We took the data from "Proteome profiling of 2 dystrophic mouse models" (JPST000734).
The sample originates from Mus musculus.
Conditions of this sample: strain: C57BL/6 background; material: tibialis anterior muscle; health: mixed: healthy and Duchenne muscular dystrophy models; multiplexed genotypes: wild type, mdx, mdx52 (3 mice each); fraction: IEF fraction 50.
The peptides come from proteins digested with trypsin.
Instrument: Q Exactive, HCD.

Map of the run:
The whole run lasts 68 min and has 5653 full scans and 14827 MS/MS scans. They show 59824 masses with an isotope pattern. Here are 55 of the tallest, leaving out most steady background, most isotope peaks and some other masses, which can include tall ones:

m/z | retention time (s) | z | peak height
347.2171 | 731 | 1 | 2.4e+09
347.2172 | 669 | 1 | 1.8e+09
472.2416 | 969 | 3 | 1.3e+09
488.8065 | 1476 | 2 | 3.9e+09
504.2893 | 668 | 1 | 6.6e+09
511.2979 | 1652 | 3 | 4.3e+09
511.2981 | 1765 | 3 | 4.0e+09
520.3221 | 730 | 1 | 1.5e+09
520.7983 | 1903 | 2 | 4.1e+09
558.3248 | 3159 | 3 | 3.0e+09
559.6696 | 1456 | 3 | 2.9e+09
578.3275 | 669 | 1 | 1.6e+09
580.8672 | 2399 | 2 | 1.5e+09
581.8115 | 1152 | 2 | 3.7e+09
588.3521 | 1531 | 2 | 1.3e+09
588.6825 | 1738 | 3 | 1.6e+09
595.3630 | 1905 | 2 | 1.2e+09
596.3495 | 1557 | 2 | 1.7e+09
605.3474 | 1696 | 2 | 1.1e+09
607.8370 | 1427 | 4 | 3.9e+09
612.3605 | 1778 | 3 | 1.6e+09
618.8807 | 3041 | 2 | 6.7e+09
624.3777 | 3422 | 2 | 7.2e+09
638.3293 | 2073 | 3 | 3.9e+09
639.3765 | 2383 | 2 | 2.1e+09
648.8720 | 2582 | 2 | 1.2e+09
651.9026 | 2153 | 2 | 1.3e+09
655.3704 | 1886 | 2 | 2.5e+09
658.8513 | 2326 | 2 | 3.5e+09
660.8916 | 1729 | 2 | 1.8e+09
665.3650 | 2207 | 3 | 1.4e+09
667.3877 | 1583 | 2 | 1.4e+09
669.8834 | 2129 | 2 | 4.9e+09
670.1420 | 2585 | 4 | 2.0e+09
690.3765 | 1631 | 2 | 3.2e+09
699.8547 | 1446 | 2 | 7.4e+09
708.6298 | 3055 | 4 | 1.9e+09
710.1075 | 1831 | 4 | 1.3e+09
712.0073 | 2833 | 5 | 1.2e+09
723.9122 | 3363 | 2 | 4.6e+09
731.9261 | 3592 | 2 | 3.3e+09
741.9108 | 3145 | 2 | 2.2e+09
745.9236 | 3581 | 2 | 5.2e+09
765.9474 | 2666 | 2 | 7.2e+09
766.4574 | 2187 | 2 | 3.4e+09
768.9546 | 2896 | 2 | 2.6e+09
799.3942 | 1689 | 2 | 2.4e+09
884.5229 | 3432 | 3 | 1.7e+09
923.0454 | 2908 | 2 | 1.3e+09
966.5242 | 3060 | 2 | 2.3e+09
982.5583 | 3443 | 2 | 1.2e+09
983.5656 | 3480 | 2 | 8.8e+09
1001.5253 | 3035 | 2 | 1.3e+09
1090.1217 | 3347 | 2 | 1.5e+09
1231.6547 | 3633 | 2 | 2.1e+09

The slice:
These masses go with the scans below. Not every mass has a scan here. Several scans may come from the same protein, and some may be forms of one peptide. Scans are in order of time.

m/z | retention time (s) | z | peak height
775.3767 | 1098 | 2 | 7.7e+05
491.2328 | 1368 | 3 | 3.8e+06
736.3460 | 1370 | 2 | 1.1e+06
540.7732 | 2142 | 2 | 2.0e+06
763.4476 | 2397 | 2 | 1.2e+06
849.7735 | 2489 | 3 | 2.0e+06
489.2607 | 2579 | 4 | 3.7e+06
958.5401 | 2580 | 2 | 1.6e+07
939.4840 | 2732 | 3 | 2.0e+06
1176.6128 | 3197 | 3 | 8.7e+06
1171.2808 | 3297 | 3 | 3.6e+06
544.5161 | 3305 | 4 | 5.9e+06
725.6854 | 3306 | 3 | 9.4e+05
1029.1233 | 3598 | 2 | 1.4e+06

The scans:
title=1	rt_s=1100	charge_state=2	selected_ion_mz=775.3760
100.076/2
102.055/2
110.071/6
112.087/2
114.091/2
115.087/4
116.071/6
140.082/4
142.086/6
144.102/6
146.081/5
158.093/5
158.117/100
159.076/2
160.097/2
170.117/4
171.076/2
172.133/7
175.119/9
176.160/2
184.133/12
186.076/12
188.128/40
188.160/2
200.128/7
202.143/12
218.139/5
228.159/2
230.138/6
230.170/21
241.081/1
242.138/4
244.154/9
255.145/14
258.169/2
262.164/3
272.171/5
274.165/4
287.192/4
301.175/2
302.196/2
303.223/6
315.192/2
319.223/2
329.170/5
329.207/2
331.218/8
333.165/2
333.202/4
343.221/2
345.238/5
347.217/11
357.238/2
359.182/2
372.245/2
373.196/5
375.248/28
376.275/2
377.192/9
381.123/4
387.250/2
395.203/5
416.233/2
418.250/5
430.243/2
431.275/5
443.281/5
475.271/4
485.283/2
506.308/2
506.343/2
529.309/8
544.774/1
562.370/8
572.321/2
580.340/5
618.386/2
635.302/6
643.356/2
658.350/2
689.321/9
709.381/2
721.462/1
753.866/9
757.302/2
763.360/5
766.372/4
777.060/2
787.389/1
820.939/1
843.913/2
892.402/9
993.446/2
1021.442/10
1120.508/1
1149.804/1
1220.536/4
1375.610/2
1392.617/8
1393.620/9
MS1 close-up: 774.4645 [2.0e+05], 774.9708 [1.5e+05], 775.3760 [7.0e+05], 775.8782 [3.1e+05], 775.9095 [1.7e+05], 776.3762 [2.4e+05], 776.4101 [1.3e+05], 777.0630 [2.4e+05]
Hits:
* (tmt)-TSGC(cam)QEEVGTPR [0.99]
From: DENN domain-containing protein 4B (Dennd4b, Q3U1Y4)
Annotation:
y1	175.12
y2	272.17
y4	430.24
y5	529.31
y6	658.35
y7	787.39
b1	331.22
b2	418.25
b3	475.27
b4	635.30
b5	763.36
b6	892.40
b7	1021.44
b8	1120.51
y1-NH3	158.09
y2-NH3	255.15
a1	303.22
a7	993.45
precursor-H2O^2+	766.37
Imm-E	102.06
Imm-R-NH3	112.09
cleaved tag	230.17

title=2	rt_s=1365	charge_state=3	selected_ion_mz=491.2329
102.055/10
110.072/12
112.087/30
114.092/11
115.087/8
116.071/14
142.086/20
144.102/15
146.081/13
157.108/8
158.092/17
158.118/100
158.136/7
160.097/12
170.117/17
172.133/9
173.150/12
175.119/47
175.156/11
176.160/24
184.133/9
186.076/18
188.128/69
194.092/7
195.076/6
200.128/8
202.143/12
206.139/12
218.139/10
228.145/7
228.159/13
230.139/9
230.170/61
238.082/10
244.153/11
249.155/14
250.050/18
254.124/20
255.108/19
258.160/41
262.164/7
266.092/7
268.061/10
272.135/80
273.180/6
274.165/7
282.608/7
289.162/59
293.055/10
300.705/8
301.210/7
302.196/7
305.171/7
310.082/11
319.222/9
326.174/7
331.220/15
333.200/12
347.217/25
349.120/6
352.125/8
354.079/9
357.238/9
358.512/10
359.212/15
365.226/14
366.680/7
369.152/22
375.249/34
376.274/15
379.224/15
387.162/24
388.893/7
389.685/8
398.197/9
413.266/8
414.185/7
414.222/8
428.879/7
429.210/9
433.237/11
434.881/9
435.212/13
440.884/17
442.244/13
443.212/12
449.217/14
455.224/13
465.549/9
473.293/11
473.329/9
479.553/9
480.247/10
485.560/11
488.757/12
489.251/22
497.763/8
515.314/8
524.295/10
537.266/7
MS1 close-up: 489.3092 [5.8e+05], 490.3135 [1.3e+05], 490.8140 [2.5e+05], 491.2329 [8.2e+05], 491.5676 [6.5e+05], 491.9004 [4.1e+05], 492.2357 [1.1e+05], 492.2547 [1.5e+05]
Hits:
* (tmt)-ERLELC(cam)DNR plus a calcium ion in place of two protons (+37.947 Da), site not determined [0.90]
From: Cytochrome b-c1 complex subunit 6, mitochondrial (Uqcrh, P99028)
Annotation:
y1	175.12
y2	289.16
b1	359.21
b2	515.31
b2^2+	258.16
b4^2+	398.20
y1-H2O	157.11
y1-NH3	158.09
y2-NH3	272.14
y3-NH3	387.16
b2-H2O^2+	249.16
b4-NH3^2+	389.69
a1	331.22
precursor-NH3^3+	485.56
Imm-E	102.06
Imm-R-NH3	112.09
cleaved tag	230.17

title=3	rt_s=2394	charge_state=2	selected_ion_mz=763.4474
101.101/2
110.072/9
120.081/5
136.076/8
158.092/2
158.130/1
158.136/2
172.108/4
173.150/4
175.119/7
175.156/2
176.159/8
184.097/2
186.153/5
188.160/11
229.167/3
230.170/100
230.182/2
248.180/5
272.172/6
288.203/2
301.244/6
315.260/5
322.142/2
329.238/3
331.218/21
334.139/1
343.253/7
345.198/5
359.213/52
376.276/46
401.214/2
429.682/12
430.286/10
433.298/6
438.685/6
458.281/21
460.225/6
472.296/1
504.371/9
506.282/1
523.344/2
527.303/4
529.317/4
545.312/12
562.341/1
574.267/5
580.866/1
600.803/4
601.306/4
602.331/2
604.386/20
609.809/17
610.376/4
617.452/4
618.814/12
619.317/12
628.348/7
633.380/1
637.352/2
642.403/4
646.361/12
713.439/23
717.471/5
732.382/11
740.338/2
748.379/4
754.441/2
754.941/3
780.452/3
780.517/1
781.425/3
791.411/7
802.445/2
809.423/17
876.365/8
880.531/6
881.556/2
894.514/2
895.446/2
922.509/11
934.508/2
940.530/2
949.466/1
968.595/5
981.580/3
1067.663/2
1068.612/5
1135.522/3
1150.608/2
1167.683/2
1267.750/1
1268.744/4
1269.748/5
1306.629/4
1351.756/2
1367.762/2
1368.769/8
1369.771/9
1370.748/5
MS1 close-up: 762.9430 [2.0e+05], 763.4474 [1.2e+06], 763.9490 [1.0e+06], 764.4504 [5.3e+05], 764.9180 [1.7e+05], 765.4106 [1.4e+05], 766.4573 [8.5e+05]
Hits:
* (tmt)-EVSTYIK(succ)K(tmt) [0.90]
From: Elongation factor 1-alpha 1 (Eef1a1, P10126)
Annotation:
y1	376.28
y2	604.39
y3	717.47
y4	880.53
y5	981.58
y6	1068.61
y7	1167.68
b1	359.21
b2	458.28
b3	545.31
b4	646.36
b5	809.42
b6	922.51
b7	1150.61
b3-H2O	527.30
b4-H2O	628.35
b5-H2O	791.41
a1	331.22
a2	430.29
a5	781.43
a6	894.51
precursor-H2O^2+	754.44
Imm-Y	136.08
cleaved tag	230.17
precursor-H2O^2+ isotope	754.94

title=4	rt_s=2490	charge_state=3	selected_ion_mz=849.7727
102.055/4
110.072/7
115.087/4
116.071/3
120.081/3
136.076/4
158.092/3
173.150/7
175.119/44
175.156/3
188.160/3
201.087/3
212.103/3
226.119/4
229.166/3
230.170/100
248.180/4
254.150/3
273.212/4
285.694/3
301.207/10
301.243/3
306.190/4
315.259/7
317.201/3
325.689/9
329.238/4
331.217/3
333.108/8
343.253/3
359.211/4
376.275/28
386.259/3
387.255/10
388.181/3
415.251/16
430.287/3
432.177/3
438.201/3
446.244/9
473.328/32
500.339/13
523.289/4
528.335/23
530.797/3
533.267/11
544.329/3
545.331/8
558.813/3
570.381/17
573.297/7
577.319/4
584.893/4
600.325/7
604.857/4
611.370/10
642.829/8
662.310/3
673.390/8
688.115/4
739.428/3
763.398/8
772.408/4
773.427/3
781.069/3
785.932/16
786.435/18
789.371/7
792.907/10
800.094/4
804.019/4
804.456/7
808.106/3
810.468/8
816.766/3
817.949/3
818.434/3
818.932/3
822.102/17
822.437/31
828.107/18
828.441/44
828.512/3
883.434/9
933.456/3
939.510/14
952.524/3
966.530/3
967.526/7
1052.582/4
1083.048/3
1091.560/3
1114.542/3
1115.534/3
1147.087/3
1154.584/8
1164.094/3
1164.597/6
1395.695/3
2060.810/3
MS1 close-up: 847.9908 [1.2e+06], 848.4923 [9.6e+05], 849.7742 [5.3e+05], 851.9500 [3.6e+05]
Hits: no confident match

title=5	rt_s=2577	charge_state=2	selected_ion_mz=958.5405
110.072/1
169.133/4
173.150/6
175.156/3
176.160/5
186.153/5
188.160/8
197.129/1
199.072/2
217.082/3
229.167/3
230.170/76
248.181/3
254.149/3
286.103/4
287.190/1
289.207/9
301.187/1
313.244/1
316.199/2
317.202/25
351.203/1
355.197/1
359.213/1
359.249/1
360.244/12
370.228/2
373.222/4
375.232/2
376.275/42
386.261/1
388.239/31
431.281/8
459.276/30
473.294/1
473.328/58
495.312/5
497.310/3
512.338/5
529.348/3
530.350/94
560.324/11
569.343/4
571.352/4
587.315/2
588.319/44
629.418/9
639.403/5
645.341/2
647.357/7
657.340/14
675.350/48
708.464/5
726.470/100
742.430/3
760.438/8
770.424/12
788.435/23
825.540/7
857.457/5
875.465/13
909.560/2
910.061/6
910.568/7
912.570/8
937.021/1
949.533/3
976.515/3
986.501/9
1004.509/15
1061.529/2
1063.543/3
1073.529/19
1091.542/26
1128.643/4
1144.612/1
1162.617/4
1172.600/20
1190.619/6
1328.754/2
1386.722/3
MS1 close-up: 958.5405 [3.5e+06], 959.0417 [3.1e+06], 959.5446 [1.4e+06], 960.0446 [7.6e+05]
Hits:
* (tmt)-SAAESISESVPVGPK(tmt) [0.99]
From: Ubiquitin carboxyl-terminal hydrolase 5 (Usp5, P56399)
Annotation:
y1	376.28
y2	473.33
y3	530.35
y4	629.42
y5	726.47
y6	825.54
y7	912.57
y9	1128.64
y11	1328.75
b1	317.20
b2	388.24
b3	459.28
b4	588.32
b5	675.35
b6	788.44
b7	875.47
b8	1004.51
b9	1091.54
b10	1190.62
b12	1386.72
y1-NH3	359.25
y3-H2O	512.34
b2-H2O	370.23
b5-H2O	657.34
b6-H2O	770.42
b7-H2O	857.46
b8-H2O	986.50
b9-H2O	1073.53
b10-H2O	1172.60
a1	289.21
a2	360.24
a3	431.28
a4	560.32
a5	647.36
a6	760.44
a8	976.52
a9	1063.54
a10	1162.62
precursor-H2O^2+	949.53
internal VP-CO	169.13
internal VP	197.13
internal ES-H2O	199.07
internal ES	217.08
internal PVG	254.15
internal PVGP	351.20
cleaved tag	230.17

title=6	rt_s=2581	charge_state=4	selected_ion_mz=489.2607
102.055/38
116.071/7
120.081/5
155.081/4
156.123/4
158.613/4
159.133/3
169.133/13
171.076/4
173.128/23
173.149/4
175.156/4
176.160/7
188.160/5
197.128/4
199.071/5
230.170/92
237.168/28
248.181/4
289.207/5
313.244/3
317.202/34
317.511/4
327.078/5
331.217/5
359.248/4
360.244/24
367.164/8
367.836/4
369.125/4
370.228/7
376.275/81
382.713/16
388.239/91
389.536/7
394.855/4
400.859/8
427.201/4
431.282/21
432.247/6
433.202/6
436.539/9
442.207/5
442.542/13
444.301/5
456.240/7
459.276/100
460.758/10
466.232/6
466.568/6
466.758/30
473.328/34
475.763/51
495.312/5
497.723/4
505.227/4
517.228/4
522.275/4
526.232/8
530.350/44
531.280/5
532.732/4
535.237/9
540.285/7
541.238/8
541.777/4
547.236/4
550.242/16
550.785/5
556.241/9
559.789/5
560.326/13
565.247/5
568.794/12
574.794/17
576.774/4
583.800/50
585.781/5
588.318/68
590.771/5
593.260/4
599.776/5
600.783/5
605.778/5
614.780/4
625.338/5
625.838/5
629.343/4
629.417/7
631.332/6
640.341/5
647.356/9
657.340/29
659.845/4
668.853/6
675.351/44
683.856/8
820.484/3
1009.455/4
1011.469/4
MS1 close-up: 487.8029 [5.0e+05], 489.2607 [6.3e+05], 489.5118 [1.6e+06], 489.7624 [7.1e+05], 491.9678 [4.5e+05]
Hits: none found

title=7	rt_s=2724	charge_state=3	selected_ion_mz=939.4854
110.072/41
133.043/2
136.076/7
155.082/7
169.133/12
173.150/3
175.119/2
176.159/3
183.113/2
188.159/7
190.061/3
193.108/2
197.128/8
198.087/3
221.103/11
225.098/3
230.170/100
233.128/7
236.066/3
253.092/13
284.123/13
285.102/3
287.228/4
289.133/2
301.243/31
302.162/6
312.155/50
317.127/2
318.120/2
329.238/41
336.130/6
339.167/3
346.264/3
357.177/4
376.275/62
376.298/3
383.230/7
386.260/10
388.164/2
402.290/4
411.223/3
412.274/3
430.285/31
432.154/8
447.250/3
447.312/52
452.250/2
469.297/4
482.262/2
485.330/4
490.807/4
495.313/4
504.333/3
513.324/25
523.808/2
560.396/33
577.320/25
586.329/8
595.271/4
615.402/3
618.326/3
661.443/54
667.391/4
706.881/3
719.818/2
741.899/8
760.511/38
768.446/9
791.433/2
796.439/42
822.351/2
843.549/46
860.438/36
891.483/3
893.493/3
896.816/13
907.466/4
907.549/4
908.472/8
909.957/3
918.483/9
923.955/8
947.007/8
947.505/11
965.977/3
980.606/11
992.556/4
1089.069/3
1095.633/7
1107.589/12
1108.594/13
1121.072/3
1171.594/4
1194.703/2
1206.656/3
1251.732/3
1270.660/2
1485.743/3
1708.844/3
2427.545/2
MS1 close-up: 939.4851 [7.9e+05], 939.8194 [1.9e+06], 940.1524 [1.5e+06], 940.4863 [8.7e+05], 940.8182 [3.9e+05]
Hits:
* (tmt)-VTM(ox)PGEPVDVAC(cam)GVDHM(ox)VTLAK(tmt) [0.99]
From: RCC1-like G exchanging factor-like protein (Rcc1l, Q9CYF5)
Annotation:
y1	376.28
y2	447.31
y3	560.40
y4	661.44
y5	760.51
y6	907.55
b1	329.24
b2	430.29
b3	577.32
b6	860.44
b9	1171.59
b10	1270.66
y6-CH4SO	843.55
y7-CH4SO	980.61
y8-CH4SO	1095.63
y9-CH4SO	1194.70
y10-CH4SO	1251.73
b2-H2O	412.27
b3-CH4SO	513.32
b6-CH4SO	796.44
b7-CH4SO	893.49
b8-CH4SO	992.56
b9-CH4SO	1107.59
b10-CH4SO	1206.66
b15-CH4SO	1708.84
a1	301.24
a2	402.29
internal PG	155.08
internal PV-CO	169.13
internal PV	197.13
internal DH-CO	225.10
internal DH	253.09
internal PGE	284.12
internal HM(ox)	285.10
internal PVD	312.16
internal C(cam)GV	317.13
internal VAC(cam)G	388.16
internal PVDV	411.22
internal C(cam)GVD	432.15
internal PVDVA	482.26
internal PGEPVD	595.27
Imm-H	110.07
Imm-C(cam)	133.04
cleaved tag	230.17
b9-CH4SO isotope	1108.59

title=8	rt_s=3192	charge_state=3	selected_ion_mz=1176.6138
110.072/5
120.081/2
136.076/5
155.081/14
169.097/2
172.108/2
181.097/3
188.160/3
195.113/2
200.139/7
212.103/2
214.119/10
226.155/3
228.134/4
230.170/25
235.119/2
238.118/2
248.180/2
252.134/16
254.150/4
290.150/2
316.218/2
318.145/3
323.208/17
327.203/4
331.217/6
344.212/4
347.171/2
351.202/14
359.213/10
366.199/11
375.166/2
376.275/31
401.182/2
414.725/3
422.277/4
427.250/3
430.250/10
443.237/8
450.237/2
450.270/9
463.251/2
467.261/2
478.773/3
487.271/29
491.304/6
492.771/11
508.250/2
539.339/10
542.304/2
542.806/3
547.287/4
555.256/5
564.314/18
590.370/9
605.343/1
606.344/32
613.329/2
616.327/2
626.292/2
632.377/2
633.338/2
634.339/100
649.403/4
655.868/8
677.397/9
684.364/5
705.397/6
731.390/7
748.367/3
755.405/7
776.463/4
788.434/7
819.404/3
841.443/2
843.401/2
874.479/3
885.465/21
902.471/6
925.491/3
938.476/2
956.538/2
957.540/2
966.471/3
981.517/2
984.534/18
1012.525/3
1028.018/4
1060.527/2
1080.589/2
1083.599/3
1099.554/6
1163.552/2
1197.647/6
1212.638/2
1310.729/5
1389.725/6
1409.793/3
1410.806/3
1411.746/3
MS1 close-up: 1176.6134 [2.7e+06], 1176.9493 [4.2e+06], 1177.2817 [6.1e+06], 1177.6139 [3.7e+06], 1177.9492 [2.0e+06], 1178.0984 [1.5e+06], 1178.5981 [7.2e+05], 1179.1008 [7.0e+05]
Hits:
* (tmt)-EAGFPPGVVNIVPGYGPTAGAAISSHM(ox)DVDK(tmt) [0.98]
From: Aldehyde dehydrogenase 1A1 (Aldh1a1, P24549)
Annotation:
y1	376.28
y2	491.30
y3	590.37
y4	705.40
y8	1163.55
b1	359.21
b2	430.25
b3	487.27
b4	634.34
b5	731.39
b7	885.47
b8	984.53
b9	1083.60
b10	1197.65
b11	1310.73
b12	1409.79
y5-CH4SO	788.43
y6-CH4SO	925.49
y7-CH4SO	1012.53
y8-CH4SO	1099.55
y9-CH4SO	1212.64
y12-CH4SO	1411.75
b4-H2O	616.33
a1	331.22
a4	606.34
a8	956.54
internal PG	155.08
internal PP	195.11
internal NI-CO	200.14
internal VN	214.12
internal NI	228.13
internal PPG	252.13
internal PGV	254.15
internal PGY	318.15
internal VNI	327.20
internal PPGV	351.20
internal PGYG	375.17
internal PPGVV	450.27
internal PGVVN	467.26
internal PPGVVN	564.31
Imm-H	110.07
Imm-F	120.08
Imm-Y	136.08
cleaved tag	230.17
a8 isotope	957.54
b12 isotope	1410.81

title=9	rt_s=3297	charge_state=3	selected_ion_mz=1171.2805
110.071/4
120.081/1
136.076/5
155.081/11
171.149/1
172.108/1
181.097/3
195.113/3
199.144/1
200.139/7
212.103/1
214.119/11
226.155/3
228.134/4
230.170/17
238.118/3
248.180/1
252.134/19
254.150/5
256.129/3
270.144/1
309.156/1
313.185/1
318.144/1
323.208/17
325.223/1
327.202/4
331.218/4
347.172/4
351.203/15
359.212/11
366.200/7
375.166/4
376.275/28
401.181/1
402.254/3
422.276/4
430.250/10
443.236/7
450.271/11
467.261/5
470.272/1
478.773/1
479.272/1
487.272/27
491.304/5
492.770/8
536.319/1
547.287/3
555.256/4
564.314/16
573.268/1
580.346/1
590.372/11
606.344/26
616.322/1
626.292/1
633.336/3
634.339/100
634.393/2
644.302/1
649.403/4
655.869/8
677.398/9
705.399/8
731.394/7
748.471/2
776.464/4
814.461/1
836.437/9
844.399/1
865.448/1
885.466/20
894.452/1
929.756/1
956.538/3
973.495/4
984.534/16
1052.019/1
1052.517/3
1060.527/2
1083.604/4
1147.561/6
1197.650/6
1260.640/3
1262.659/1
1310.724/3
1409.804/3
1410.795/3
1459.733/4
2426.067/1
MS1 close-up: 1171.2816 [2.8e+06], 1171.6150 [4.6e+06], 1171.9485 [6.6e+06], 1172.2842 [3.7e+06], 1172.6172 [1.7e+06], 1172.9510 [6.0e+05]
Compared with scan 8, the neutral mass is about 16.00 Da lighter. Shared peaks include scan 8's b9, b10, b11, b12, y1, y2, y3 and y4. Shifted by that mass: that scan's y8 to 1147.56.
Hits:
* (tmt)-EAGFPPGVVNIVPGYGPTAGAAISSHMDVDK(tmt) [0.99]
From: Aldehyde dehydrogenase 1A1 (Aldh1a1, P24549)
Annotation:
y1	376.28
y2	491.30
y3	590.37
y4	705.40
y5	836.44
y6	973.50
y7	1060.53
y8	1147.56
y9	1260.64
y12	1459.73
y19^2+	1052.02
b1	359.21
b2	430.25
b3	487.27
b4	634.34
b5	731.39
b7	885.47
b8	984.53
b9	1083.60
b10	1197.65
b11	1310.72
b12	1409.80
b4-H2O	616.32
a1	331.22
a2	402.25
a4	606.34
a8	956.54
internal PG	155.08
internal VV-CO	171.15
internal PP	195.11
internal VV	199.14
internal NI-CO	200.14
internal VN	214.12
internal NI	228.13
internal GPT-H2O	238.12
internal PPG	252.13
internal PGV	254.15
internal GPT	256.13
internal PTA	270.14
internal VVN	313.19
internal PGY	318.14
internal VNI	327.20
internal PPGV	351.20
internal PGYG	375.17
internal PPGVV	450.27
internal PGVVN	467.26
internal PPGVVN	564.31
internal PGYGPT	573.27
internal PGVVNI	580.35
Imm-H	110.07
Imm-F	120.08
Imm-Y	136.08
cleaved tag	230.17
y19^2+ isotope	1052.52
b12 isotope	1410.80

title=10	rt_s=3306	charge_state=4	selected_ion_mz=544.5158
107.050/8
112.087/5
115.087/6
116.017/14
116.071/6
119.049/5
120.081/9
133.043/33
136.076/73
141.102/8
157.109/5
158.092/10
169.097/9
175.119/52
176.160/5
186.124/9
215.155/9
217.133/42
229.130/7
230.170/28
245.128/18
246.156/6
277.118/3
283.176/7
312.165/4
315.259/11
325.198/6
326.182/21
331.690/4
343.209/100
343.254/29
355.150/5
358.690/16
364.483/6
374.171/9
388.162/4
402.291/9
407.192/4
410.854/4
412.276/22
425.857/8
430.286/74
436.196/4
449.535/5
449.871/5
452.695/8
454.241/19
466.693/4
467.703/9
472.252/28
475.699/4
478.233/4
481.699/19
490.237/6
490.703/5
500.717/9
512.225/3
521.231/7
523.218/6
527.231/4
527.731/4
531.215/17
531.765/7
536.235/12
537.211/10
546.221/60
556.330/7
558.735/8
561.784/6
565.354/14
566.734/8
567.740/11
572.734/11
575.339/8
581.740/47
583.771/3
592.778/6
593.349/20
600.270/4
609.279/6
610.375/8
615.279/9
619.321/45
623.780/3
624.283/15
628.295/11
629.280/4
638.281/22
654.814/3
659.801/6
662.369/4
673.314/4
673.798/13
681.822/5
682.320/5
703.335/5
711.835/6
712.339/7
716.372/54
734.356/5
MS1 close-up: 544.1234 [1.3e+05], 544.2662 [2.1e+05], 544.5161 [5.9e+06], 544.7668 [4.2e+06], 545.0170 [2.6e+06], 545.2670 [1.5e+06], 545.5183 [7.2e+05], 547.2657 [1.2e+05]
Hits:
* (tmt)-LSYC(cam)GGGEALAIPFEPAR + a calcium ion in place of two protons (+37.947 Da) (site open) [0.90]
From: UPF0598 protein C8orf82 homolog (Q8VE95)
Annotation:
y1	175.12
y2	246.16
y3	343.21
y4	472.25
y5	619.32
y6	716.37
y6^2+	358.69
y12^2+	654.81
y14^2+	711.84
b1	343.25
b2	430.29
b3	593.35
y1-H2O	157.11
y1-NH3	158.09
y2-NH3	229.13
y3-H2O	325.20
y3-NH3	326.18
y4-H2O	454.24
b2-H2O	412.28
b3-H2O	575.34
a1	315.26
a2	402.29
a3	565.35
internal PA-CO	141.10
internal PA	169.10
internal PF-CO	217.13
internal PF	245.13
internal FE	277.12
internal PFE	374.17
Imm-R-NH3	112.09
Imm-F	120.08
Imm-C(cam)	133.04
Imm-Y	136.08
cleaved tag	230.17
y14^2+ isotope	712.34

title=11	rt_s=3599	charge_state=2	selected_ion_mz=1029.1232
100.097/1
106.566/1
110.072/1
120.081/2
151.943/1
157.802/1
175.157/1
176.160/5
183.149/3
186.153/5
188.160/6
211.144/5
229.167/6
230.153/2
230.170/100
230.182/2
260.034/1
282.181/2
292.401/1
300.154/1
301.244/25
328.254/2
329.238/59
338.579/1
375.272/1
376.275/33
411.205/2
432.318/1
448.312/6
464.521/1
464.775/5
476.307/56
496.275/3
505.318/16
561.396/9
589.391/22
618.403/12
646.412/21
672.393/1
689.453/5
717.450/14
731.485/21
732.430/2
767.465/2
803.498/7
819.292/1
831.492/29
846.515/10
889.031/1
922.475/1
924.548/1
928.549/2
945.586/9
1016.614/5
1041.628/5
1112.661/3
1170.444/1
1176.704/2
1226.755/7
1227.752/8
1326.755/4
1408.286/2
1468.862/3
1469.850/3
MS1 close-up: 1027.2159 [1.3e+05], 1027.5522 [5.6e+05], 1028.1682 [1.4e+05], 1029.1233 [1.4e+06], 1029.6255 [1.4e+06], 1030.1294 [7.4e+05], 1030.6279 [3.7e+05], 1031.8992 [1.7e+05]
Hits:
* (tmt)-VFIGANPLAVDLLEK(tmt) [0.99]
From: Mitogen-activated protein kinase 14 (Mapk14, P47811)
Annotation:
y1	376.28
y2	505.32
y3	618.40
y4	731.49
y5	846.52
y6	945.59
y7	1016.61
y9	1226.76
y12	1468.86
b1	329.24
b2	476.31
b3	589.39
b4	646.41
b5	717.45
b6	831.49
b7	928.55
b8	1041.63
b9	1112.66
b11	1326.76
a1	301.24
a2	448.31
a3	561.40
a5	689.45
a6	803.50
internal PL-CO	183.15
internal PL	211.14
internal PLA	282.18
internal PLAVD	496.28
Imm-F	120.08
cleaved tag	230.17
y9 isotope	1227.75

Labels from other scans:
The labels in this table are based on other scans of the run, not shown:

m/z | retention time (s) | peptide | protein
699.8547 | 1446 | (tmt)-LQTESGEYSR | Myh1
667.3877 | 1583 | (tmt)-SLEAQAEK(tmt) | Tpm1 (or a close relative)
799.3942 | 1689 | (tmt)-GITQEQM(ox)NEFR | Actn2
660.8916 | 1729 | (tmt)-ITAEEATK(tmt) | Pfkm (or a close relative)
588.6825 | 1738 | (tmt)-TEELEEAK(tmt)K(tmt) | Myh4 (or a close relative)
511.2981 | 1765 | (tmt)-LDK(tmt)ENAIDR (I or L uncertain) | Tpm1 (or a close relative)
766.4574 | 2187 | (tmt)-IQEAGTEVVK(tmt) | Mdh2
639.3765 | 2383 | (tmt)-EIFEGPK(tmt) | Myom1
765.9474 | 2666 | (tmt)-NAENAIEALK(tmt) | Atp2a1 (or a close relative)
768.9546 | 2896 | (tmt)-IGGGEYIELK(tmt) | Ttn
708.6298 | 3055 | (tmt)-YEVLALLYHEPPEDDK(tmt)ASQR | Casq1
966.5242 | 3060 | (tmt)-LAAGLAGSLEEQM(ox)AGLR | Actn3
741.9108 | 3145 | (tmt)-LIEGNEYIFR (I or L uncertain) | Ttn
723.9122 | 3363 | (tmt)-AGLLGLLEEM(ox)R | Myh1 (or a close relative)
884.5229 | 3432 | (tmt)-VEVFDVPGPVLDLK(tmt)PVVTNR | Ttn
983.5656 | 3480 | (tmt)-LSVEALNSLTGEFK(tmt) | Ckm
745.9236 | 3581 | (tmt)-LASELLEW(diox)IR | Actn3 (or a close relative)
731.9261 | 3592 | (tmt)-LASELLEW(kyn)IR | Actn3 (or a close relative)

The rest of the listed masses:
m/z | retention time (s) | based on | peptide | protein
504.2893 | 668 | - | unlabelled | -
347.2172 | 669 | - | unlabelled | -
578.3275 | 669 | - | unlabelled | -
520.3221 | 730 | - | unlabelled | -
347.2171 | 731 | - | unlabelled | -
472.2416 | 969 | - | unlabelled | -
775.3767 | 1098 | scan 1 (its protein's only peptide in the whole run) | (tmt)-TSGC(cam)QEEVGTPR | Dennd4b (rests on one peptide)
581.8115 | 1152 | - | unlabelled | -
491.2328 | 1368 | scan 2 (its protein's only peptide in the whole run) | (tmt)-ERLELC(cam)DNR plus a calcium ion in place of two protons (+37.947 Da), site not determined | Uqcrh (rests on one peptide)
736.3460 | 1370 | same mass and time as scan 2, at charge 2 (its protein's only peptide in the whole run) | (tmt)-ERLELC(cam)DNR + a calcium ion in place of two protons (+37.947 Da) (site open) | Uqcrh (rests on one peptide)
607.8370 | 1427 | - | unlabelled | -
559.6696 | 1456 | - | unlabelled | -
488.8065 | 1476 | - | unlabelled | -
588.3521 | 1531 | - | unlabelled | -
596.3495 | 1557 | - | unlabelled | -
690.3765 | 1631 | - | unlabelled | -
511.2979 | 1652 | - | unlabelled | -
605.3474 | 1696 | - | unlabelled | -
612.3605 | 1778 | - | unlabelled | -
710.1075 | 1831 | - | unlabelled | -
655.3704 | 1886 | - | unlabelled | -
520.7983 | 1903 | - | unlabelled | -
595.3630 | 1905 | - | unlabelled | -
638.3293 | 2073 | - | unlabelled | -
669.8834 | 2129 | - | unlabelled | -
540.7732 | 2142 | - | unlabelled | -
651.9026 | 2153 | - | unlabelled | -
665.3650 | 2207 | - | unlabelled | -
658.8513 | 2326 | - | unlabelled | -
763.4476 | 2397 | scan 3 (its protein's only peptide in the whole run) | (tmt)-EVSTYIK(succ)K(tmt) | Eef1a1 (rests on one peptide)
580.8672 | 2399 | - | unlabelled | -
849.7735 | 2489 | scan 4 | unlabelled | -
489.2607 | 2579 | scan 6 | unlabelled | -
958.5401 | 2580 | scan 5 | (tmt)-SAAESISESVPVGPK(tmt) | Usp5
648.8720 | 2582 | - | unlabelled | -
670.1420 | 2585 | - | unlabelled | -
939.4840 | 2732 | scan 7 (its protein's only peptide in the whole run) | (tmt)-VTM(ox)PGEPVDVAC(cam)GVDHM(ox)VTLAK(tmt) | Rcc1l (rests on one peptide)
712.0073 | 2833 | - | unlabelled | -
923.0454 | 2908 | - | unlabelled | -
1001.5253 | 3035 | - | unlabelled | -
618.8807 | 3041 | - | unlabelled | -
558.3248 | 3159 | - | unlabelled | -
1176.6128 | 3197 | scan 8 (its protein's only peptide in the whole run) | (tmt)-EAGFPPGVVNIVPGYGPTAGAAISSHM(ox)DVDK(tmt) | Aldh1a1 (rests on one peptide)
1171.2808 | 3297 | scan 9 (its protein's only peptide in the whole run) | (tmt)-EAGFPPGVVNIVPGYGPTAGAAISSHMDVDK(tmt) | Aldh1a1 (rests on one peptide)
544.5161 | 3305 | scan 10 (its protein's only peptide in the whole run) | (tmt)-LSYC(cam)GGGEALAIPFEPAR with a calcium ion in place of two protons (+37.947 Da) (unlocalised) | UPF0598 protein C8orf82 homolog (Q8VE95) (rests on one peptide)
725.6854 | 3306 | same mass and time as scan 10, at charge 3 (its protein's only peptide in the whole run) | (tmt)-LSYC(cam)GGGEALAIPFEPAR with a calcium ion in place of two protons (+37.947 Da); the site is not settled | UPF0598 protein C8orf82 homolog (Q8VE95) (rests on one peptide)
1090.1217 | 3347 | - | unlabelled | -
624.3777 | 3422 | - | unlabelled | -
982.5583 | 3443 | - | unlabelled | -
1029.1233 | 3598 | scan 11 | (tmt)-VFIGANPLAVDLLEK(tmt) | Mapk14
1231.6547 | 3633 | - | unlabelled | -